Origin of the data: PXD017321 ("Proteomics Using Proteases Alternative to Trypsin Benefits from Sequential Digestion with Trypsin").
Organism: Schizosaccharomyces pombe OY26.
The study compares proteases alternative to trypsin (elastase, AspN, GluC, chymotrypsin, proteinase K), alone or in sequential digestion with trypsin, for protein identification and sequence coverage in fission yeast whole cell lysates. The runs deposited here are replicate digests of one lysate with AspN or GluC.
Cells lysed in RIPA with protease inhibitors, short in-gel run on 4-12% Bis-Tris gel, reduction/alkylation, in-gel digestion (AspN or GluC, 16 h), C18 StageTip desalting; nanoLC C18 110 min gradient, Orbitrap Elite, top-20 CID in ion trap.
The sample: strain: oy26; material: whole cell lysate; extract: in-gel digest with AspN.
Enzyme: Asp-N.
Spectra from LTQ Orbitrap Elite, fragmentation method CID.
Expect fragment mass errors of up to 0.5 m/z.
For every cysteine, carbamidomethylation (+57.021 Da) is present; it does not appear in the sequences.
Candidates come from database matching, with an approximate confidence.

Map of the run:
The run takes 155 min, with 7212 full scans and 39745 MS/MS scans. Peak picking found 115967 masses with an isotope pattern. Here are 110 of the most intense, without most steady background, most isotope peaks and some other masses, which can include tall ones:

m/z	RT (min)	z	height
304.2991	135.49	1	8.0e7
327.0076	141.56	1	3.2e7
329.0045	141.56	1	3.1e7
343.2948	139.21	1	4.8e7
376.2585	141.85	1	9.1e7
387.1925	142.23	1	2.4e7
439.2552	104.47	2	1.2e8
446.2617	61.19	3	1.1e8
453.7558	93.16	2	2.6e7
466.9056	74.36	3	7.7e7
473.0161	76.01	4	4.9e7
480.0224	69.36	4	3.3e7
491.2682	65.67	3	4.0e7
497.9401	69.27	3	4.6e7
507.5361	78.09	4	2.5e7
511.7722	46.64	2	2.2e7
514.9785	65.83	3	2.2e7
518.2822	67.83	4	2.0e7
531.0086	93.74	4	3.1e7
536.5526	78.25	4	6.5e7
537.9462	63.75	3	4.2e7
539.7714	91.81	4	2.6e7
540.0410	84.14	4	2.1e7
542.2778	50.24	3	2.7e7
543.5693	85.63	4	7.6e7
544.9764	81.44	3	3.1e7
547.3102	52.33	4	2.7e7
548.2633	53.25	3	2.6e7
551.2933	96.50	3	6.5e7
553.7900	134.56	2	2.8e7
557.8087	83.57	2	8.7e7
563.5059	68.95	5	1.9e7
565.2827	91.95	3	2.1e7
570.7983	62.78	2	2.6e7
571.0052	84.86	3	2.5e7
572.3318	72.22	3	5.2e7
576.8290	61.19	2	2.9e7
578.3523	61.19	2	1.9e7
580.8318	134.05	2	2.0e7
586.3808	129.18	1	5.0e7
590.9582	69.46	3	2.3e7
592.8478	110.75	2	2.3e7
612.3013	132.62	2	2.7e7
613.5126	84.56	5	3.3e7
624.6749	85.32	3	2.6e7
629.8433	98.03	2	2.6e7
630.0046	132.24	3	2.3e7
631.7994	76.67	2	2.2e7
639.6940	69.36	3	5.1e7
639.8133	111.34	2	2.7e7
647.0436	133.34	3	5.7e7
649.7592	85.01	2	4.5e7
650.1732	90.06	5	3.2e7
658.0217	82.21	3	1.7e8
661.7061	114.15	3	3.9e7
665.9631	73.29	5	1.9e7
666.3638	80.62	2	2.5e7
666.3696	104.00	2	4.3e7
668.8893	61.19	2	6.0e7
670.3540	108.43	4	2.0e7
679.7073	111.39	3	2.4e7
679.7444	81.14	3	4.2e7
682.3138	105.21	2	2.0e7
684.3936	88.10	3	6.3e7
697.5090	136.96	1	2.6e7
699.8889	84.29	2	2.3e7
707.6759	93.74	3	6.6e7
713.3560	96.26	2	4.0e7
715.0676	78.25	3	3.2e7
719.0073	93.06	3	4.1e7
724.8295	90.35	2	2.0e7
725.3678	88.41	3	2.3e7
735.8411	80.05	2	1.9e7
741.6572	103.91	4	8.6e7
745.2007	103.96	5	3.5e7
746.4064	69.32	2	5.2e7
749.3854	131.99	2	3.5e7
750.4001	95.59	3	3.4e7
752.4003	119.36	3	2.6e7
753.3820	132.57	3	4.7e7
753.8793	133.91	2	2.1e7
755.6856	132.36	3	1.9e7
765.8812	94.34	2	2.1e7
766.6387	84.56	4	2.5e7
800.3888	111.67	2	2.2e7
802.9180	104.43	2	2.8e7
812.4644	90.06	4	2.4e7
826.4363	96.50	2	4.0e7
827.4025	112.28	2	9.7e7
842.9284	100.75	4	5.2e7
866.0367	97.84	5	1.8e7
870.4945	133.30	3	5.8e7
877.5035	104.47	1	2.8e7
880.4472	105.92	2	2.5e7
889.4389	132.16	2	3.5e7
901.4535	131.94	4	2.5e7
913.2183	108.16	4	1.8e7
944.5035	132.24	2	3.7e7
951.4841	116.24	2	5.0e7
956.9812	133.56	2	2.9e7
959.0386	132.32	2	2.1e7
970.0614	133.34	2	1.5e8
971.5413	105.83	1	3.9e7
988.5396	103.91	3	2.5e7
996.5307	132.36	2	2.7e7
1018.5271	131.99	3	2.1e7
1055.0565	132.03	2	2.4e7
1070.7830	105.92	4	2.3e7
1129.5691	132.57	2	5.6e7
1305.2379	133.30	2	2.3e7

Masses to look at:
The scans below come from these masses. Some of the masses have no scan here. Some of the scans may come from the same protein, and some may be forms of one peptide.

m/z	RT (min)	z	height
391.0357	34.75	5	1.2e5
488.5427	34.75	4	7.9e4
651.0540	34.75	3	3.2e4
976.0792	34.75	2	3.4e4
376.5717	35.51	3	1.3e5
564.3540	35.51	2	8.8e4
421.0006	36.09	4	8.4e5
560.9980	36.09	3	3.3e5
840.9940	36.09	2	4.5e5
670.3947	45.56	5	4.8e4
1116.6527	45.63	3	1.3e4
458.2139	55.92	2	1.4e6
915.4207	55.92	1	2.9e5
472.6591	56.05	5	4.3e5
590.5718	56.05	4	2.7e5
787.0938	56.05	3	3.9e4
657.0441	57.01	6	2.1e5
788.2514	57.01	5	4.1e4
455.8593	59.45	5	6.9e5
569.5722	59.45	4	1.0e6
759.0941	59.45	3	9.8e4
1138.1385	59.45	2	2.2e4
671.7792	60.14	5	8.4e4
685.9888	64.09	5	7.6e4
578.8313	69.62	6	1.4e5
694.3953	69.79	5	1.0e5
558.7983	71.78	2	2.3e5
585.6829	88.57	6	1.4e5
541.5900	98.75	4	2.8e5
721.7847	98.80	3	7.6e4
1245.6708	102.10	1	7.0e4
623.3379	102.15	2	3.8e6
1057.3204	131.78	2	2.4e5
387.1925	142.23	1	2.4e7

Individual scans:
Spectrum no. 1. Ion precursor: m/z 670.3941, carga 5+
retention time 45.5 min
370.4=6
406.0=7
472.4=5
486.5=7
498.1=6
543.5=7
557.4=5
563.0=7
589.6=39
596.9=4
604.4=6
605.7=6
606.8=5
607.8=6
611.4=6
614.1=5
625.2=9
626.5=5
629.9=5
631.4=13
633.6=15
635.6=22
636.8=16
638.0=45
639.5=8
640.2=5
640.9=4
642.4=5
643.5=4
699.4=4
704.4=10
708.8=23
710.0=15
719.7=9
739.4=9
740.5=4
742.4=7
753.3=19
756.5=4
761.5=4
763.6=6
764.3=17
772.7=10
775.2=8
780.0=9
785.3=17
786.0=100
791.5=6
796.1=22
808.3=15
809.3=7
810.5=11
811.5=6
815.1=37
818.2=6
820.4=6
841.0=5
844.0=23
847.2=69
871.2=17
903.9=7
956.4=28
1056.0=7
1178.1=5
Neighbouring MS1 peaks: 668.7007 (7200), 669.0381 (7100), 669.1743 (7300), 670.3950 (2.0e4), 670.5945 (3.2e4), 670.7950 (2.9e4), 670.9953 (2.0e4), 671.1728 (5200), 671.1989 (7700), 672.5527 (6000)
Proposed sequence: APKSKKVAPSPFAQPKAAKTTKNPLFVSRPR (confidence 99%)
Ion assignments: 761.5 is y6, 708.8 is y12^2, 772.7 is y13^2, 808.3 is y14^2, 844.0 is y15^2, 956.4 is y17^2, 638.0 is y17^3, 704.4 is y19^3, 753.3 is y20^3, 847.2 is y23^3, 739.4 is b7, 810.5 is b8, 719.7 is b14^2, 740.5 is b7 M+1, 811.5 is b8 M+1

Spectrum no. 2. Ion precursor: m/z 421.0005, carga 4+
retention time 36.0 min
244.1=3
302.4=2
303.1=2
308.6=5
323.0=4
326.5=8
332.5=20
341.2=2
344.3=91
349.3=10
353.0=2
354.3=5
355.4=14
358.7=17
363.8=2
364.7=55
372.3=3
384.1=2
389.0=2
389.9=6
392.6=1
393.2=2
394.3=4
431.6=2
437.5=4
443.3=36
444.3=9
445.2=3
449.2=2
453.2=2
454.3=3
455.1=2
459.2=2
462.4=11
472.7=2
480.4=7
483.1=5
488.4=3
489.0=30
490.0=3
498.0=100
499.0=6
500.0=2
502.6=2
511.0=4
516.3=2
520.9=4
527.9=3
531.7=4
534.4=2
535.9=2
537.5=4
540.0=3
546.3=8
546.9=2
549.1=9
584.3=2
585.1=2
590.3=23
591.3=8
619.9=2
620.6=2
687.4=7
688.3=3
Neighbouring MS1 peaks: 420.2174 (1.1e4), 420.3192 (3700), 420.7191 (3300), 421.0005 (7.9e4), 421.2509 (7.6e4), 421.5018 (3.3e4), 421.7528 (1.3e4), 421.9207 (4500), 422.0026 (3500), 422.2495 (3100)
Proposed sequence: APKSKKVAPSPFAQPK (confidence 99%)
Ion assignments: 244.1 is y2, 372.3 is y3, 443.3 is y4, 590.3 is y5, 687.4 is y6, 344.3 is y6^2, 462.4 is y13^3, 384.1 is b4, 498.0 is b10^2, 332.5 is b10^3, 364.7 is b11^3, 489.0 is b10-18^2, 444.3 is y4 M+1, 591.3 is y5 M+1, 688.3 is y6 M+1

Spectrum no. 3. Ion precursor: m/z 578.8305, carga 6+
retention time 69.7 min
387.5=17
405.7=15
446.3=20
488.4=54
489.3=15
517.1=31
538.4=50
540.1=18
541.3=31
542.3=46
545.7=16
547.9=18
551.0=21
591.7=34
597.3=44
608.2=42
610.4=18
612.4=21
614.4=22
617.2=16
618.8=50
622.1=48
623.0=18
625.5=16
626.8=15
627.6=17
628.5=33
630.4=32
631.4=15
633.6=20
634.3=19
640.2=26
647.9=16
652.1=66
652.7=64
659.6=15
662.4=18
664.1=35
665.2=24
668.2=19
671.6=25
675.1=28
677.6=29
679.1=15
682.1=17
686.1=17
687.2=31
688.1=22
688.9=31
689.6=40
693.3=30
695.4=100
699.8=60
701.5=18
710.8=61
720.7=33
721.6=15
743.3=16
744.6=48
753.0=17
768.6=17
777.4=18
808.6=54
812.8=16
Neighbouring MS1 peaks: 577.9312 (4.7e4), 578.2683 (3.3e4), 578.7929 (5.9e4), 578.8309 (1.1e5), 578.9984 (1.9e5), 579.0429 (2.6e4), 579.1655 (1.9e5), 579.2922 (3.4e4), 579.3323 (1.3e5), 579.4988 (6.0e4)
Proposed sequence: DESRRKWGGGIMGGKTQALLAKRAKAAAATVRL (confidence 90%)
Ion assignments: 488.4 is y4, 630.4 is y6, 701.5 is y7, 618.8 is y18^3, 622.1 is b11^2, 744.6 is b14^2, 808.6 is b15^2, 489.3 is y4 M+1, 631.4 is y6 M+1

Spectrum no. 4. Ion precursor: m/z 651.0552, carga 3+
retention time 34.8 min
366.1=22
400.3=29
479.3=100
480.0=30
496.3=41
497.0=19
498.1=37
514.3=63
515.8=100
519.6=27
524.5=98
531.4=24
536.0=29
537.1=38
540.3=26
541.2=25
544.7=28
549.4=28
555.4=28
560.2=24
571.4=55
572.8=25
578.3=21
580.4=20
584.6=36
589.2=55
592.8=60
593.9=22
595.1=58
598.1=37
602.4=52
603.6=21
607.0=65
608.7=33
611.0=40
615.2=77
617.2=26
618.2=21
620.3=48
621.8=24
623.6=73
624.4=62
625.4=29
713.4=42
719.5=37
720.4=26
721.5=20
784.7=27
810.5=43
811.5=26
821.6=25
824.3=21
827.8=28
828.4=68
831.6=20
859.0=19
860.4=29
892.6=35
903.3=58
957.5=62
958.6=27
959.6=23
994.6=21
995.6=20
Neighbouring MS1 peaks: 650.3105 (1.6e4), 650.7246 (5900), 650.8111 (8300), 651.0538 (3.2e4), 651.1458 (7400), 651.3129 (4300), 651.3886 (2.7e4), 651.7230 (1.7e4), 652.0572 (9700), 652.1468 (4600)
Relative to scan 2, this peptide measures about 270.17 Da heavier. Recurring here: that scan's b10^2. Shifted by that mass, divided by the ion's charge: that scan's y2 to 514.3 (y5 here), y4 to 713.4 (y7 here), y5 to 860.4 (y8 here), y6 to 957.5 (y9 here), y6^2 to 479.3 (y9^2 here).
Proposed sequence: APKSKKVAPSPFAQPKAAK (confidence 99%)
Ion assignments: 514.3 is y5, 713.4 is y7, 860.4 is y8, 957.5 is y9, 479.3 is y9^2, 571.4 is y11^2, 607.0 is y12^2, 784.7 is y15^2, 828.4 is y16^2, 810.5 is b8, 994.6 is b10, 498.1 is b10^2, 620.3 is b12^2, 719.5 is b14^2, 903.3 is b18^2, 400.3 is y4-17, 496.3 is y5-18, 366.1 is b4-18, 811.5 is b8 M+1, 958.6 is y9 M+1

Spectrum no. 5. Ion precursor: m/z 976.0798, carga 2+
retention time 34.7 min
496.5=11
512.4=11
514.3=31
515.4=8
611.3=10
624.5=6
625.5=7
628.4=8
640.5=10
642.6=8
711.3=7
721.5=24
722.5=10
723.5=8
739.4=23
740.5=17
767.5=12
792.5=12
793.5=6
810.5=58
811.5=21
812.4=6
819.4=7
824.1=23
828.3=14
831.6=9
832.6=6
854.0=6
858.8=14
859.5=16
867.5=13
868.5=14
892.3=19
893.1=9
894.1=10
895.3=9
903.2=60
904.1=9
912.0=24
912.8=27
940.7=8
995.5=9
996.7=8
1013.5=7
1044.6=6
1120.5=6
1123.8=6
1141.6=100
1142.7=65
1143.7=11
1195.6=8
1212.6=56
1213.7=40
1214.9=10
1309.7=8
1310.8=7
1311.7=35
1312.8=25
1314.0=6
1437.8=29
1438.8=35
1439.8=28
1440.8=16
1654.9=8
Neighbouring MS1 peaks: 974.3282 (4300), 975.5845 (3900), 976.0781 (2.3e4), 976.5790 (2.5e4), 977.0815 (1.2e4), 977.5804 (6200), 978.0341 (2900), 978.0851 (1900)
The same neutral mass as scan 4, in a different charge state and at about the same time. The peaks in common include that scan's b8, b18^2, y5 and y16^2.
Proposed sequence: APKSKKVAPSPFAQPKAAK (confidence 99%)
Ion assignments: 514.3 is y5, 1044.6 is y10, 1141.6 is y11, 1212.6 is y12, 1311.7 is y13, 1439.8 is y14, 1654.9 is y16, 828.3 is y16^2, 892.3 is y17^2, 512.4 is b5, 640.5 is b6, 739.4 is b7, 810.5 is b8, 1309.7 is b13, 1437.8 is b14, 867.5 is b17^2, 903.2 is b18^2, 1195.6 is y12-17, 721.5 is b7-18, 792.5 is b8-18, 515.4 is y5 M+1, 811.5 is b8 M+1, 1142.7 is y11 M+1, 1213.7 is y12 M+1, 1310.8 is b13 M+1, 1312.8 is y13 M+1, 1440.8 is y14 M+1

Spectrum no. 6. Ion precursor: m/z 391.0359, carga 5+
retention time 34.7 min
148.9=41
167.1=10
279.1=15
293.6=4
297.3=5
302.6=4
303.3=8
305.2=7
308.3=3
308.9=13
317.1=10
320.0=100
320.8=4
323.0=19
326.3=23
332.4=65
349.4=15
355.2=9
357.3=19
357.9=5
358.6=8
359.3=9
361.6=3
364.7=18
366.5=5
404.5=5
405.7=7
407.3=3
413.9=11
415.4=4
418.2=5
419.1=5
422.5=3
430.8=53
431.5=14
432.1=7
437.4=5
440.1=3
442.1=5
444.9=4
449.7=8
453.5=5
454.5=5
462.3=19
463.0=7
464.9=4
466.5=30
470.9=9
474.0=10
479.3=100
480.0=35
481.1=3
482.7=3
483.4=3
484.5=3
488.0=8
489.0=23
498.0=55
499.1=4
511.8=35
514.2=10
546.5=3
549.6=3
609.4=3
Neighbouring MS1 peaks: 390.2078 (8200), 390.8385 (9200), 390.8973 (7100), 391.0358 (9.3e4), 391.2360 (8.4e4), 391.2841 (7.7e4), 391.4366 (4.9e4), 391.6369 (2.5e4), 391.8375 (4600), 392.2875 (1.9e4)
The same neutral mass as scan 4, at another charge and at about the same time. Shared peaks include scan 4's b10^2, y5 and y9^2.
Proposed sequence: APKSKKVAPSPFAQPKAAK (confidence 99%)
Ion assignments: 514.2 is y5, 357.3 is y7^2, 430.8 is y8^2, 479.3 is y9^2, 320.0 is y9^3, 297.3 is b3, 303.3 is b9^3, 498.0 is b10^2, 332.4 is b10^3, 364.7 is b11^3, 413.9 is b12^3, 279.1 is b3-18, 489.0 is b10-18^2

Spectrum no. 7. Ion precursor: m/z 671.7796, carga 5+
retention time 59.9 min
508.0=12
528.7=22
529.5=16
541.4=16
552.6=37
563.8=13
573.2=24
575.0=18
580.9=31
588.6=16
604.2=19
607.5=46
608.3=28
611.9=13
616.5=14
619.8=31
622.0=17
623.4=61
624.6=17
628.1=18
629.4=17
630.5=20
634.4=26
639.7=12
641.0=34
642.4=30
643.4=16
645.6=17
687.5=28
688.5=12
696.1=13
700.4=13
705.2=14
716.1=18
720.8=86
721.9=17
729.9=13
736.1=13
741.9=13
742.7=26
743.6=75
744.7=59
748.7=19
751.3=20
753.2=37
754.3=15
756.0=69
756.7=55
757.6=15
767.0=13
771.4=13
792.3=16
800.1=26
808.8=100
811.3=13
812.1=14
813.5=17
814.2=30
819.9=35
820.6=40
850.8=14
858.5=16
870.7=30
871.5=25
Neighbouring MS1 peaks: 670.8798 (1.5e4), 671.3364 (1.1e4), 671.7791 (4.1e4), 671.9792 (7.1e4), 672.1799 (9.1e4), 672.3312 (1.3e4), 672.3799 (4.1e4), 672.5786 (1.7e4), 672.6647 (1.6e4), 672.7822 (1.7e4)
Proposed sequence: DESRRKWGGGIMGGKTQALLAKRAKAAAATVR (confidence 90%)
Ion assignments: 858.5 is y9, 819.9 is y16^2, 870.7 is y17^2, 580.9 is y17^3

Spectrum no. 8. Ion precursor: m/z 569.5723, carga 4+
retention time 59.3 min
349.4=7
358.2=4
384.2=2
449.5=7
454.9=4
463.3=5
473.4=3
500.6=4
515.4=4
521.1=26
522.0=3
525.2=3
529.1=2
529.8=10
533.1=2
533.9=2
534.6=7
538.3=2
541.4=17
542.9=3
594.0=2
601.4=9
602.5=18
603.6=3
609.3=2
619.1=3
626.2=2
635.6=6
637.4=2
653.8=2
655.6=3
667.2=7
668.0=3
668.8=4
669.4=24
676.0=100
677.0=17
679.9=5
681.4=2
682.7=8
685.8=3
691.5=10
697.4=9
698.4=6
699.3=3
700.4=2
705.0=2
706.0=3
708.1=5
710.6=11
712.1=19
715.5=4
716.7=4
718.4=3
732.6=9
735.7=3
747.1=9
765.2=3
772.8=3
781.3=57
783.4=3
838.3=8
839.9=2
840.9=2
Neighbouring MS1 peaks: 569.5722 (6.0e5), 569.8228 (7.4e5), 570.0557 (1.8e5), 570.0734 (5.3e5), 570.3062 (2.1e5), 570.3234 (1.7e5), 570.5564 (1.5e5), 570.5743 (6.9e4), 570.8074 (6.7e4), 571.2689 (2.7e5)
Proposed sequence: AAKTTKNPLFVSRPRSFGIGQ (confidence 99%)
Ion assignments: 602.5 is y11^2, 676.0 is y12^2, 732.6 is y13^2, 781.3 is y14^2, 669.4 is y18^3, 712.1 is y19^3, 473.4 is b5, 601.4 is b6, 715.5 is b7, 691.5 is b19^3, 710.6 is b20^3, 697.4 is b7-18, 521.1 is y5 or y14^3

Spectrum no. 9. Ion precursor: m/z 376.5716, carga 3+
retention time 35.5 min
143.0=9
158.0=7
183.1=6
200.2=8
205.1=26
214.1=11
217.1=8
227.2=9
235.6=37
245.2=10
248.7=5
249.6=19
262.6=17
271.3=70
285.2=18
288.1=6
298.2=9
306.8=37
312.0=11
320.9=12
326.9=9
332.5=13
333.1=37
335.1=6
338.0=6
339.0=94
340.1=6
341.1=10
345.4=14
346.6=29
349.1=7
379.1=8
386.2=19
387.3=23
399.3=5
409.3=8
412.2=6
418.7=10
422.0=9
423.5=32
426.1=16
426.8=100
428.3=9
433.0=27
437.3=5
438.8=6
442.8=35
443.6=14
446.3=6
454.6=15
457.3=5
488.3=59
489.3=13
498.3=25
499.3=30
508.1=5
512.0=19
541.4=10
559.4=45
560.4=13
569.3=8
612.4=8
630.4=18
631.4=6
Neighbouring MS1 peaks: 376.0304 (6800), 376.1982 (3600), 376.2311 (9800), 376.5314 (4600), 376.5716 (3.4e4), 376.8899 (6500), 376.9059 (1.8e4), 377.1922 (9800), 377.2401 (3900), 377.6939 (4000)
Proposed sequence: RAKAAAATVRL (confidence 99%)
Ion assignments: 288.1 is y2, 387.3 is y3, 488.3 is y4, 559.4 is y5, 630.4 is y6, 498.3 is b5, 249.6 is b5^2, 569.3 is b6, 285.2 is b6^2, 320.9 is b7^2, 333.1 is b10^3, 409.3 is b4-18, 200.2 is a2, 399.3 is a4, 214.1 is b4^2 or b7^3, 489.3 is y4 M+1, 560.4 is y5 M+1, 631.4 is y6 M+1

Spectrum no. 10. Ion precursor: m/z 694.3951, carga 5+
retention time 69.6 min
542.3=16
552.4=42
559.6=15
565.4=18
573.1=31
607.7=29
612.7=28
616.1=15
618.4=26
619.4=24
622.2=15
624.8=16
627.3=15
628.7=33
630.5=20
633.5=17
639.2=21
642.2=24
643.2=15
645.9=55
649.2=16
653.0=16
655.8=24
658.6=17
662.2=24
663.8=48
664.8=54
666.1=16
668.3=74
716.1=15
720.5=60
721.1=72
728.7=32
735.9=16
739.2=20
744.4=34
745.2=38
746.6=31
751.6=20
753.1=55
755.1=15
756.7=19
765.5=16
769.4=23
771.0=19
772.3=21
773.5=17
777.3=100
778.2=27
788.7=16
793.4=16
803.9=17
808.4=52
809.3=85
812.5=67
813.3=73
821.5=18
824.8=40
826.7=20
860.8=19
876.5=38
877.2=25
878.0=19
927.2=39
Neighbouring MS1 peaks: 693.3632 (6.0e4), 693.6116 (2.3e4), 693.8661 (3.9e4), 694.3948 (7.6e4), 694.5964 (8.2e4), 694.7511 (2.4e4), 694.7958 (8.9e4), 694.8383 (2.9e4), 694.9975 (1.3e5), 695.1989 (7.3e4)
Proposed sequence: DESRRKWGGGIMGGKTQALLAKRAKAAAATVRL (confidence 90%)
Ion assignments: 630.5 is y6, 812.5 is y16^2, 876.5 is y17^2, 927.2 is y18^2, 808.4 is b15^2, 772.3 is b6 or y8

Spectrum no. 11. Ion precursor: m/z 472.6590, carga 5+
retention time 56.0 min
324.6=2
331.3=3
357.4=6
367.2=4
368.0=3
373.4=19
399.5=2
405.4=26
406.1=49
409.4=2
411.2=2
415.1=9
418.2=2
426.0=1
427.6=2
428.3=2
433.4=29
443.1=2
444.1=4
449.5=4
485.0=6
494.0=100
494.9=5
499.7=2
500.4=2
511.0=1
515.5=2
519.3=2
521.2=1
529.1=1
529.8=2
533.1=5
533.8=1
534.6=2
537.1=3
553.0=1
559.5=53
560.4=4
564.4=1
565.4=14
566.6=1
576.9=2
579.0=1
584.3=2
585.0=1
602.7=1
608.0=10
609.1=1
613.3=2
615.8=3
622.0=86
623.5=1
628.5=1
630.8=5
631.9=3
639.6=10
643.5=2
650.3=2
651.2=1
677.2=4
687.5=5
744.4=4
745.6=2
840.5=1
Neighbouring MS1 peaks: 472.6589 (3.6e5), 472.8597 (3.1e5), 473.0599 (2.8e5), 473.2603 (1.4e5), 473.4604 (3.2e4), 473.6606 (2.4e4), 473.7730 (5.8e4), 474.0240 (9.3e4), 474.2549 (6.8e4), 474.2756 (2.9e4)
Proposed sequence: DESRRKWGGGIMGGKTQALLAK (confidence 90%)
Ion assignments: 331.3 is y3, 515.5 is y5, 643.5 is y6, 494.0 is y10^2, 559.5 is y11^2, 565.4 is b10^2, 622.0 is b11^2, 415.1 is b11^3, 687.5 is b12^2, 639.6 is b18^3

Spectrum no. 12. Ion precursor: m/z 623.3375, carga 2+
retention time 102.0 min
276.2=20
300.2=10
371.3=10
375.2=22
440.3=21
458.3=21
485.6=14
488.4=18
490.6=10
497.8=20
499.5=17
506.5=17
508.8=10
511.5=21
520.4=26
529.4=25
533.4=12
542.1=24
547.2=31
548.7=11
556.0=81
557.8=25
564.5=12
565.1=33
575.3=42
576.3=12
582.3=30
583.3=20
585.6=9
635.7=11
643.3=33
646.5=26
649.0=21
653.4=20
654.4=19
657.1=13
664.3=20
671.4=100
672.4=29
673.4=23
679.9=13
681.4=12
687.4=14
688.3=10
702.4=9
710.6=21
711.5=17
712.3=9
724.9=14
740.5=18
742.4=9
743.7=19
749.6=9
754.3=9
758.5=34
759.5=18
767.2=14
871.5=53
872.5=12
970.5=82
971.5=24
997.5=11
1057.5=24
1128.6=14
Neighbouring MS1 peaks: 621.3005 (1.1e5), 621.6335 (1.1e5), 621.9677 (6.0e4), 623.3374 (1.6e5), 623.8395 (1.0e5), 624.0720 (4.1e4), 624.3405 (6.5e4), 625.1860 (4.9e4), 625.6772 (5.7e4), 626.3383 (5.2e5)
Proposed sequence: DKNELASIVSAV (confidence 99%)
Ion assignments: 276.2 is y3, 375.2 is y4, 488.4 is y5, 575.3 is y6, 646.5 is y7, 759.5 is y8, 671.4 is b6, 758.5 is b7, 871.5 is b8, 970.5 is b9, 1057.5 is b10, 1128.6 is b11, 582.3 is b5-18, 653.4 is b6-18, 576.3 is y6 M+1, 672.4 is b6 M+1, 872.5 is b8 M+1, 971.5 is b9 M+1

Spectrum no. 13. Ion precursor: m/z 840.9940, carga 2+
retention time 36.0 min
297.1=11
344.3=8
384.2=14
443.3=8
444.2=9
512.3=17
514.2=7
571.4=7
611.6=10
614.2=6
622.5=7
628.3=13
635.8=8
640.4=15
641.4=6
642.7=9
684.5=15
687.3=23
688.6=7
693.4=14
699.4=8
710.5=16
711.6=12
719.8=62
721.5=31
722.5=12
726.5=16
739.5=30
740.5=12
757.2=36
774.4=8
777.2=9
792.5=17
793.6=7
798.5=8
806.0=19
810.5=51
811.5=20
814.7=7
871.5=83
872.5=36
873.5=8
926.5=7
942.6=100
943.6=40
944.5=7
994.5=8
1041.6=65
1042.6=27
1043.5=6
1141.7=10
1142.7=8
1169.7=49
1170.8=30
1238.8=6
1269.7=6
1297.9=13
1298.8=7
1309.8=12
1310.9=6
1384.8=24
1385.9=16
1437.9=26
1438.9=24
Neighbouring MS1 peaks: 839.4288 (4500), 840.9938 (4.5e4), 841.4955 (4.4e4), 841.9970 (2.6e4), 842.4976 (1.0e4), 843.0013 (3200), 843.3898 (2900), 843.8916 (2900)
Same neutral mass as scan 2, in a different charge state and at about the same time. Shared peaks include scan 2's b4, y4 and y6.
Proposed sequence: APKSKKVAPSPFAQPK (confidence 99%)
Ion assignments: 443.3 is y4, 687.3 is y6, 774.4 is y7, 871.5 is y8, 942.6 is y9, 1041.6 is y10, 1169.7 is y11, 1297.9 is y12, 1384.8 is y13, 693.4 is y13^2, 757.2 is y14^2, 806.0 is y15^2, 297.1 is b3, 384.2 is b4, 512.3 is b5, 640.4 is b6, 739.5 is b7, 810.5 is b8, 994.5 is b10, 1238.8 is b12, 1309.8 is b13, 1437.9 is b14, 719.8 is b14^2, 622.5 is b6-18, 721.5 is b7-18, 792.5 is b8-18, 641.4 is b6 M+1, 740.5 is b7 M+1, 811.5 is b8 M+1, 872.5 is y8 M+1, 943.6 is y9 M+1, 1042.6 is y10 M+1, 1170.8 is y11 M+1, 1298.8 is y12 M+1, 1310.9 is b13 M+1, 1385.9 is y13 M+1, 1438.9 is b14 M+1

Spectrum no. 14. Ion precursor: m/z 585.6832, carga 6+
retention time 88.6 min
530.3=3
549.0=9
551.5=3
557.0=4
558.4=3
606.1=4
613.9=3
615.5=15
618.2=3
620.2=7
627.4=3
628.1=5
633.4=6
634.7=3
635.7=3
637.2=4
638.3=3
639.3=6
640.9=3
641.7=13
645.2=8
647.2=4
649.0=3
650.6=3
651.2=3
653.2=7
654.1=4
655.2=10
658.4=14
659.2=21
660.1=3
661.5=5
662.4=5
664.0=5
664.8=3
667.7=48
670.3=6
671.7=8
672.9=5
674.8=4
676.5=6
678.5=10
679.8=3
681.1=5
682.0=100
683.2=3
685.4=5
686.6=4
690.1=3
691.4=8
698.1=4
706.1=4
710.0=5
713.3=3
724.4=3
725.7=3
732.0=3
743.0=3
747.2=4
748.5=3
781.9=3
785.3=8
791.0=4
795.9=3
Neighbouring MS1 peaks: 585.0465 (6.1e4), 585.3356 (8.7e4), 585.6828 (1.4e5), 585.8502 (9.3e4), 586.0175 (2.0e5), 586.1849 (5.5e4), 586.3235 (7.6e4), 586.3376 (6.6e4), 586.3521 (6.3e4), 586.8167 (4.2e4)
Proposed sequence: DVSKKPYNVKYGLNHVVALIEAKKAKLVLIAS (confidence 60%)
Ion assignments: 615.5 is y6, 655.2 is b6

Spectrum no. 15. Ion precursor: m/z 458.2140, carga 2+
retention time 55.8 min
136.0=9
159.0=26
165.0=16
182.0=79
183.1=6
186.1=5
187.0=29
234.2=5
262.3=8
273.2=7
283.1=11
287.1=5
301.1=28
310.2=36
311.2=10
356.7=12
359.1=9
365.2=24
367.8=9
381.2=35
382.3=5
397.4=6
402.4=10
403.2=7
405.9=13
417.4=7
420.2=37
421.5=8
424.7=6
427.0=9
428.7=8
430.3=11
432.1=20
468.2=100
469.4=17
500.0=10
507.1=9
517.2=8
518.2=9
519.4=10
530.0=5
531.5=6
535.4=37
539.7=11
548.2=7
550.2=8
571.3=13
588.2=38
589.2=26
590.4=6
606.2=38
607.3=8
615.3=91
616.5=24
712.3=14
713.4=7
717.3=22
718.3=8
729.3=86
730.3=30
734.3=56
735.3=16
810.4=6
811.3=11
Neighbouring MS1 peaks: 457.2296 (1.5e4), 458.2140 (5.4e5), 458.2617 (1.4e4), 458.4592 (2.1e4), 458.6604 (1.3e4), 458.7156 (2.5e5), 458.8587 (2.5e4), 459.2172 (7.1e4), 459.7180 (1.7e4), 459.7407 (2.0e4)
Proposed sequence: DANFSAKY (confidence 99%)
Ion assignments: 182.0 is y1, 310.2 is y2, 381.2 is y3, 468.2 is y4, 615.3 is y5, 729.3 is y6, 365.2 is y6^2, 187.0 is b2, 301.1 is b3, 606.2 is b6, 734.3 is b7, 367.8 is b7^2, 712.3 is y6-17, 283.1 is b3-18, 517.2 is b5-18, 518.2 is b5-17, 588.2 is b6-18, 717.3 is b7-17, 159.0 is a2, 273.2 is a3, 136.0 is imm Y, 382.3 is y3 M+1, 469.4 is y4 M+1, 607.3 is b6 M+1, 713.4 is y6-17 M+1, 718.3 is b7-17 M+1, 730.3 is y6 M+1, 735.3 is b7 M+1

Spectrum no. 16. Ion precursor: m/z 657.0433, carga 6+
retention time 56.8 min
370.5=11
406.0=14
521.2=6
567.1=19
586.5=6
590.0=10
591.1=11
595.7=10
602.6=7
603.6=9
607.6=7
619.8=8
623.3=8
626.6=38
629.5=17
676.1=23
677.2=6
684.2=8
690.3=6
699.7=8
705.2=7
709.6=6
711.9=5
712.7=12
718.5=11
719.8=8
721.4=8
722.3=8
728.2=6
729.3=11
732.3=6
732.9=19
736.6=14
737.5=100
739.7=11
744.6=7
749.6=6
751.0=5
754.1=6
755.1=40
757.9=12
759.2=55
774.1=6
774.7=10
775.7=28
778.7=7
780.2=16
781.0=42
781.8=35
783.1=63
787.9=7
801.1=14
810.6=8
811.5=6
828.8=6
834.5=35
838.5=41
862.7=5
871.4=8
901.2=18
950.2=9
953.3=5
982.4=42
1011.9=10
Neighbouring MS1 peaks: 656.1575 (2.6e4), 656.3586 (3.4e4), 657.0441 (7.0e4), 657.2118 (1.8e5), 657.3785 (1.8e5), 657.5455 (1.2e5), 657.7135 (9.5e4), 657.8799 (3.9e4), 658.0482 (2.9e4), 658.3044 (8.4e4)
Compared with scan 1, the neutral mass is about 589.28 Da heavier. Shared peaks include that scan's b7 and b8. Moved by the same mass, divided by the ion's charge: scan 1's y17^3 to 834.5 (y23^3 here).
Proposed sequence: APKSKKVAPSPFAQPKAAKTTKNPLFVSRPRSFGIGQ (confidence 90%)
Ion assignments: 521.2 is y5, 676.1 is y12^2, 781.0 is y14^2, 759.2 is y21^3, 834.5 is y23^3, 739.7 is b7, 370.5 is b7^2, 810.6 is b8, 406.0 is b8^2, 712.7 is b21^3, 755.1 is b22^3, 721.4 is b7-18

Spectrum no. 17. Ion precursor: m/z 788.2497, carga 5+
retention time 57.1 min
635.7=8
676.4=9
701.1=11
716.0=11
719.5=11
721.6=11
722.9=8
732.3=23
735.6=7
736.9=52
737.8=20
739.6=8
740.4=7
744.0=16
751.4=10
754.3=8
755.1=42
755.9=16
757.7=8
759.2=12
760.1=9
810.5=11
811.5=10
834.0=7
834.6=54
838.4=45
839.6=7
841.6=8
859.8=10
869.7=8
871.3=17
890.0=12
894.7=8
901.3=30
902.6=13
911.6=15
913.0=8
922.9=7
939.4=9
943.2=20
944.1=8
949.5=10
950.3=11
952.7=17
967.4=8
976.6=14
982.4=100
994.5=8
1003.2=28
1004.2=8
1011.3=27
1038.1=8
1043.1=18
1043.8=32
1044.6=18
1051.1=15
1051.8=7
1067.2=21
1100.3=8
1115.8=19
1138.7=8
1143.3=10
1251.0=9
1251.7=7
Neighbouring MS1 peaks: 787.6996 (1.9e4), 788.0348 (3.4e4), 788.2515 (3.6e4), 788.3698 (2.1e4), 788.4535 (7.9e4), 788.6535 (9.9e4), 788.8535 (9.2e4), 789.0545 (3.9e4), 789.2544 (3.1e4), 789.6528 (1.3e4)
The same neutral mass as scan 16, in a different charge state and at about the same time. Recurring here: that scan's b7, b8, b22^3 and y23^3.
Proposed sequence: APKSKKVAPSPFAQPKAAKTTKNPLFVSRPRSFGIGQ (confidence 90%)
Ion assignments: 838.4 is y15^2, 952.7 is y17^2, 1003.2 is y18^2, 735.6 is y20^3, 1251.0 is y23^2, 834.6 is y23^3, 739.6 is b7, 810.5 is b8, 994.5 is b10, 719.5 is b14^2, 967.4 is b19^2, 755.1 is b22^3, 1067.2 is y19^2 or y30^3

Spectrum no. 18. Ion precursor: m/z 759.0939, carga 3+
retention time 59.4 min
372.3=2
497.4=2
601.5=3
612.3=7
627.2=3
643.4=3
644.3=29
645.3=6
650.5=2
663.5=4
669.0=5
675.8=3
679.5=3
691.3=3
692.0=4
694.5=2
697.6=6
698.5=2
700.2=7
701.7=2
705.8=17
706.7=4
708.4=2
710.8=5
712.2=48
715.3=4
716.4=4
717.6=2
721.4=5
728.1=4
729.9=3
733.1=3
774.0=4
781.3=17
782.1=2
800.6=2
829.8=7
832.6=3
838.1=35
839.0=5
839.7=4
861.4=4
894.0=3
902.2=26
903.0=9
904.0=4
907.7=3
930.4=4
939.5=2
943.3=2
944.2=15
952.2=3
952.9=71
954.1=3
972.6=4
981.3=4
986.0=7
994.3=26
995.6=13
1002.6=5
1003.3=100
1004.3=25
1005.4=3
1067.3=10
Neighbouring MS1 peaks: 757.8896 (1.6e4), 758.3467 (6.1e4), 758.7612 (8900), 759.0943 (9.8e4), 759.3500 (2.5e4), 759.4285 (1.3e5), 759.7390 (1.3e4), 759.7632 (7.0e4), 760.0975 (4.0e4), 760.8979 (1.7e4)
Same neutral mass as scan 8, at another charge and at about the same time. Recurring here: scan 8's b6, b7, y14^2 and y19^3.
Proposed sequence: AAKTTKNPLFVSRPRSFGIGQ (confidence 90%)
Ion assignments: 861.4 is y8, 781.3 is y14^2, 838.1 is y15^2, 902.2 is y16^2, 952.9 is y17^2, 1003.3 is y18^2, 1067.3 is y19^2, 712.2 is y19^3, 372.3 is b4, 601.5 is b6, 715.3 is b7, 994.3 is y18-18^2

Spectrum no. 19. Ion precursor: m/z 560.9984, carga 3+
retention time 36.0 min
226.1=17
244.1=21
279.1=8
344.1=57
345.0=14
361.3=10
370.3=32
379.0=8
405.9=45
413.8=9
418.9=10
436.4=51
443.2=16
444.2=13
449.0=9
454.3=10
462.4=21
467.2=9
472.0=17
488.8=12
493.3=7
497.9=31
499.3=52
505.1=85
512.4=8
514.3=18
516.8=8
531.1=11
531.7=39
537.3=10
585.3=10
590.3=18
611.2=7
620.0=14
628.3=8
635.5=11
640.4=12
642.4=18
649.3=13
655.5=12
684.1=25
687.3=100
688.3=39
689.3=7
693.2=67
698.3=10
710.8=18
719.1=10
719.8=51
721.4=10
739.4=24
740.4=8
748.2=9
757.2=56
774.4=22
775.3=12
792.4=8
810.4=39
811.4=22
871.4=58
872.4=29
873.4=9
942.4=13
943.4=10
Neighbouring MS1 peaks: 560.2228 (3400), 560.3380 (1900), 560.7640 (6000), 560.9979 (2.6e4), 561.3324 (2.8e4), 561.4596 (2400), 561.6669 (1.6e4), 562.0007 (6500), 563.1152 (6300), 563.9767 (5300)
Same neutral mass as scan 13, at another charge and at about the same time. Recurring here: scan 13's b14^2, y4, y6, y7, y8, y9, y13^2 and y14^2.
Proposed sequence: APKSKKVAPSPFAQPK (confidence 99%)
Ion assignments: 244.1 is y2, 443.2 is y4, 590.3 is y5, 687.3 is y6, 344.1 is y6^2, 774.4 is y7, 871.4 is y8, 436.4 is y8^2, 942.4 is y9, 472.0 is y9^2, 585.3 is y11^2, 649.3 is y12^2, 693.2 is y13^2, 757.2 is y14^2, 505.1 is y14^3, 739.4 is b7, 370.3 is b7^2, 810.4 is b8, 405.9 is b8^2, 454.3 is b9^2, 497.9 is b10^2, 620.0 is b12^2, 655.5 is b13^2, 719.8 is b14^2, 226.1 is y2-18, 279.1 is b3-18, 721.4 is b7-18, 792.4 is b8-18, 488.8 is b10-18^2, 537.3 is b11-18^2 or y15^3, 640.4 is b6 or y12-18^2, 688.3 is y6 M+1, 740.4 is b7 M+1, 775.3 is y7 M+1, 811.4 is b8 M+1, 872.4 is y8 M+1, 943.4 is y9 M+1

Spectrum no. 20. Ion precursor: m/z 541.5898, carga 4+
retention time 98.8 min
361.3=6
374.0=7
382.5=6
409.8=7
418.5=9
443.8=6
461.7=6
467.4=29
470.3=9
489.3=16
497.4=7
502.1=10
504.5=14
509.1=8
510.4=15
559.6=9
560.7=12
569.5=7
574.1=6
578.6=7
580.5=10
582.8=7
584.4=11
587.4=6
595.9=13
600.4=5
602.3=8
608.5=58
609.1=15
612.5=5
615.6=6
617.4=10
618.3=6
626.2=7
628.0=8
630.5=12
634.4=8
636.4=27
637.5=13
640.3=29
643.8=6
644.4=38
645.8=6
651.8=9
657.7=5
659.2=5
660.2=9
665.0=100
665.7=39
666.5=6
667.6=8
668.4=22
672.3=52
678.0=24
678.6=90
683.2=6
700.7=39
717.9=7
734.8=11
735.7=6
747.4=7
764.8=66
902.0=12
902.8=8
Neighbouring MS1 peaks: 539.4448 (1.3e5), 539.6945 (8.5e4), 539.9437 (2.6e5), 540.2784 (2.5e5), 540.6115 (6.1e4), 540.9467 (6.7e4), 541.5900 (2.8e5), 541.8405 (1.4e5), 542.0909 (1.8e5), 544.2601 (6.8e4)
Proposed sequence: ILNLRLKVPPAIAQFQKTL (confidence 99%)
Ion assignments: 361.3 is y3, 489.3 is y4, 636.4 is y5, 418.5 is y7^2, 608.5 is b11^2, 665.0 is b12^2, 700.7 is b13^2, 764.8 is b14^2, 902.0 is b16^2, 644.4 is b17^3, 510.4 is y9^2 or b14^3, 637.5 is y5 M+1

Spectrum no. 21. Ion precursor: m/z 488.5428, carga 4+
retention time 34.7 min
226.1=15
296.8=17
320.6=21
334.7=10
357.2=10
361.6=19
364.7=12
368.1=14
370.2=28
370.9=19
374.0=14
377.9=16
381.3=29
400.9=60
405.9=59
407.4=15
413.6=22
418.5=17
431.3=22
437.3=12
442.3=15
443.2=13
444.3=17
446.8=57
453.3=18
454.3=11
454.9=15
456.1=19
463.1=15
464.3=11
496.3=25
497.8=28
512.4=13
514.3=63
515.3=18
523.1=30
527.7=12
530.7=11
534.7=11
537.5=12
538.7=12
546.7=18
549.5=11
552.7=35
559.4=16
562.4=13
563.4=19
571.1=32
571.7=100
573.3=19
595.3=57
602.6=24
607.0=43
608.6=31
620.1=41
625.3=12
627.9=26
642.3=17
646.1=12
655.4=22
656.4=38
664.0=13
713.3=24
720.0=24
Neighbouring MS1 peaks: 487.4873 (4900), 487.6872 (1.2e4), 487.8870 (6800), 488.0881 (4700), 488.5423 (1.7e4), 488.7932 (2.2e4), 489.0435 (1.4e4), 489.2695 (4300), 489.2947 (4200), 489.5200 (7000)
Same neutral mass as scan 4, at another charge and at about the same time. Shared peaks include scan 4's b10^2, b12^2, y5, y7, y11^2 and y12^2.
Proposed sequence: APKSKKVAPSPFAQPKAAK (confidence 99%)
Ion assignments: 514.3 is y5, 642.3 is y6, 713.3 is y7, 523.1 is y10^2, 571.7 is y11^2, 607.0 is y12^2, 656.4 is y13^2, 552.7 is y16^3, 595.3 is y17^3, 512.4 is b5, 405.9 is b8^2, 497.8 is b10^2, 620.1 is b12^2, 655.4 is b13^2, 515.3 is y5 M+1

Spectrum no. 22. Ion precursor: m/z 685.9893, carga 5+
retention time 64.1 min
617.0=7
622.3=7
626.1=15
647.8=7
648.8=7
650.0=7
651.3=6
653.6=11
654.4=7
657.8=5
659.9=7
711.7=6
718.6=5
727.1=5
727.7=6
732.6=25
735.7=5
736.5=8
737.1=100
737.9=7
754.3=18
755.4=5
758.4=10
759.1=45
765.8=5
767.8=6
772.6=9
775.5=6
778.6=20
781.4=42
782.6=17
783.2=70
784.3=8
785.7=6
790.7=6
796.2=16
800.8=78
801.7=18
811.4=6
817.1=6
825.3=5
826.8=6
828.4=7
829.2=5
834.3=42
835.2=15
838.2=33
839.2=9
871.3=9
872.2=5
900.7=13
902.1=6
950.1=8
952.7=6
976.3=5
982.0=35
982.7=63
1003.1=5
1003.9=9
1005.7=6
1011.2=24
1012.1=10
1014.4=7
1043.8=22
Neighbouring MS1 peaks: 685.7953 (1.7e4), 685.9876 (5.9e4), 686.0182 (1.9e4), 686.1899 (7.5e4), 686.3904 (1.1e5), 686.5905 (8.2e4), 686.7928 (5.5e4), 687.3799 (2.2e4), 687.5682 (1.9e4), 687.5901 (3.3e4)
Proposed sequence: KVAPSPFAQPKAAKTTKNPLFVSRPRSFGIGQ (confidence 90%)
Ion assignments: 732.6 is y13^2, 838.2 is y15^2, 759.1 is y21^3, 834.3 is y23^3, 900.7 is y25^3, 1011.2 is y28^3, 781.4 is b8-17 or y14^2, 982.0 is b19^2 or y27^3

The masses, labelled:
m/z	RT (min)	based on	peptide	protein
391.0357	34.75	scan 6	APKSKKVAPSPFAQPKAAK	rpl8
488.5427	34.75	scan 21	APKSKKVAPSPFAQPKAAK	rpl8
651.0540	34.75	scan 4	APKSKKVAPSPFAQPKAAK	rpl8
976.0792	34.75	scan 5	APKSKKVAPSPFAQPKAAK	rpl8
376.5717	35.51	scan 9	RAKAAAATVRL	rpl8
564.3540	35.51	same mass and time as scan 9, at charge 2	RAKAAAATVRL	rpl8
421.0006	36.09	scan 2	APKSKKVAPSPFAQPK	rpl8
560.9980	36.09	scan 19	APKSKKVAPSPFAQPK	rpl8
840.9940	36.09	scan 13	APKSKKVAPSPFAQPK	rpl8
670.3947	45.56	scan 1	APKSKKVAPSPFAQPKAAKTTKNPLFVSRPR	rpl8
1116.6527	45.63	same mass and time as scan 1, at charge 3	APKSKKVAPSPFAQPKAAKTTKNPLFVSRPR	rpl8
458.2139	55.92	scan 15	DANFSAKY	rpl8
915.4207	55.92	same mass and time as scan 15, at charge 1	DANFSAKY	rpl8
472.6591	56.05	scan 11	DESRRKWGGGIMGGKTQALLAK	rpl8
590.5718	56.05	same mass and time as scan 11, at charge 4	DESRRKWGGGIMGGKTQALLAK	rpl8
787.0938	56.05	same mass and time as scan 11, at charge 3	DESRRKWGGGIMGGKTQALLAK	rpl8
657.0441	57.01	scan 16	APKSKKVAPSPFAQPKAAKTTKNPLFVSRPRSFGIGQ	rpl8
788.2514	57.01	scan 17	APKSKKVAPSPFAQPKAAKTTKNPLFVSRPRSFGIGQ	rpl8
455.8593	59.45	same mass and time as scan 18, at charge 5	AAKTTKNPLFVSRPRSFGIGQ	rpl8
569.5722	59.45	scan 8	AAKTTKNPLFVSRPRSFGIGQ	rpl8
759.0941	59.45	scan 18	AAKTTKNPLFVSRPRSFGIGQ	rpl8
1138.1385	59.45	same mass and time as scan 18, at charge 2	AAKTTKNPLFVSRPRSFGIGQ	rpl8
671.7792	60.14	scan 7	DESRRKWGGGIMGGKTQALLAKRAKAAAATVR	rpl8
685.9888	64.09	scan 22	KVAPSPFAQPKAAKTTKNPLFVSRPRSFGIGQ	rpl8
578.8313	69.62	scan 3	DESRRKWGGGIMGGKTQALLAKRAKAAAATVRL	rpl8
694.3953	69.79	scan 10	DESRRKWGGGIMGGKTQALLAKRAKAAAATVRL	rpl8
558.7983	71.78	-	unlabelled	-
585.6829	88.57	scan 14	DVSKKPYNVKYGLNHVVALIEAKKAKLVLIAS (uncertain)	rpl8, if the peptide is right
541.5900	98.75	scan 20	ILNLRLKVPPAIAQFQKTL	rpl8
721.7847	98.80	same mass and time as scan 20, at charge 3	ILNLRLKVPPAIAQFQKTL	rpl8
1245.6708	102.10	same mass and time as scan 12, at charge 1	DKNELASIVSAV	rpl8
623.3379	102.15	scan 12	DKNELASIVSAV	rpl8
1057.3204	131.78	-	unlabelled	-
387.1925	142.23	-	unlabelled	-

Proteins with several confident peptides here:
- Scans 1, 2, 3, 4, 5, 6, 7, 8, 9, 10, 11, 12, 13, 15, 16, 17, 18, 19, 20, 21 and 22: 13 peptides of Large ribosomal subunit protein eL8 (rpl8, O13672). These scans cover residues 2-38, 64-82 and 207-259 of its 259 residues. Scan 14 may belong here too.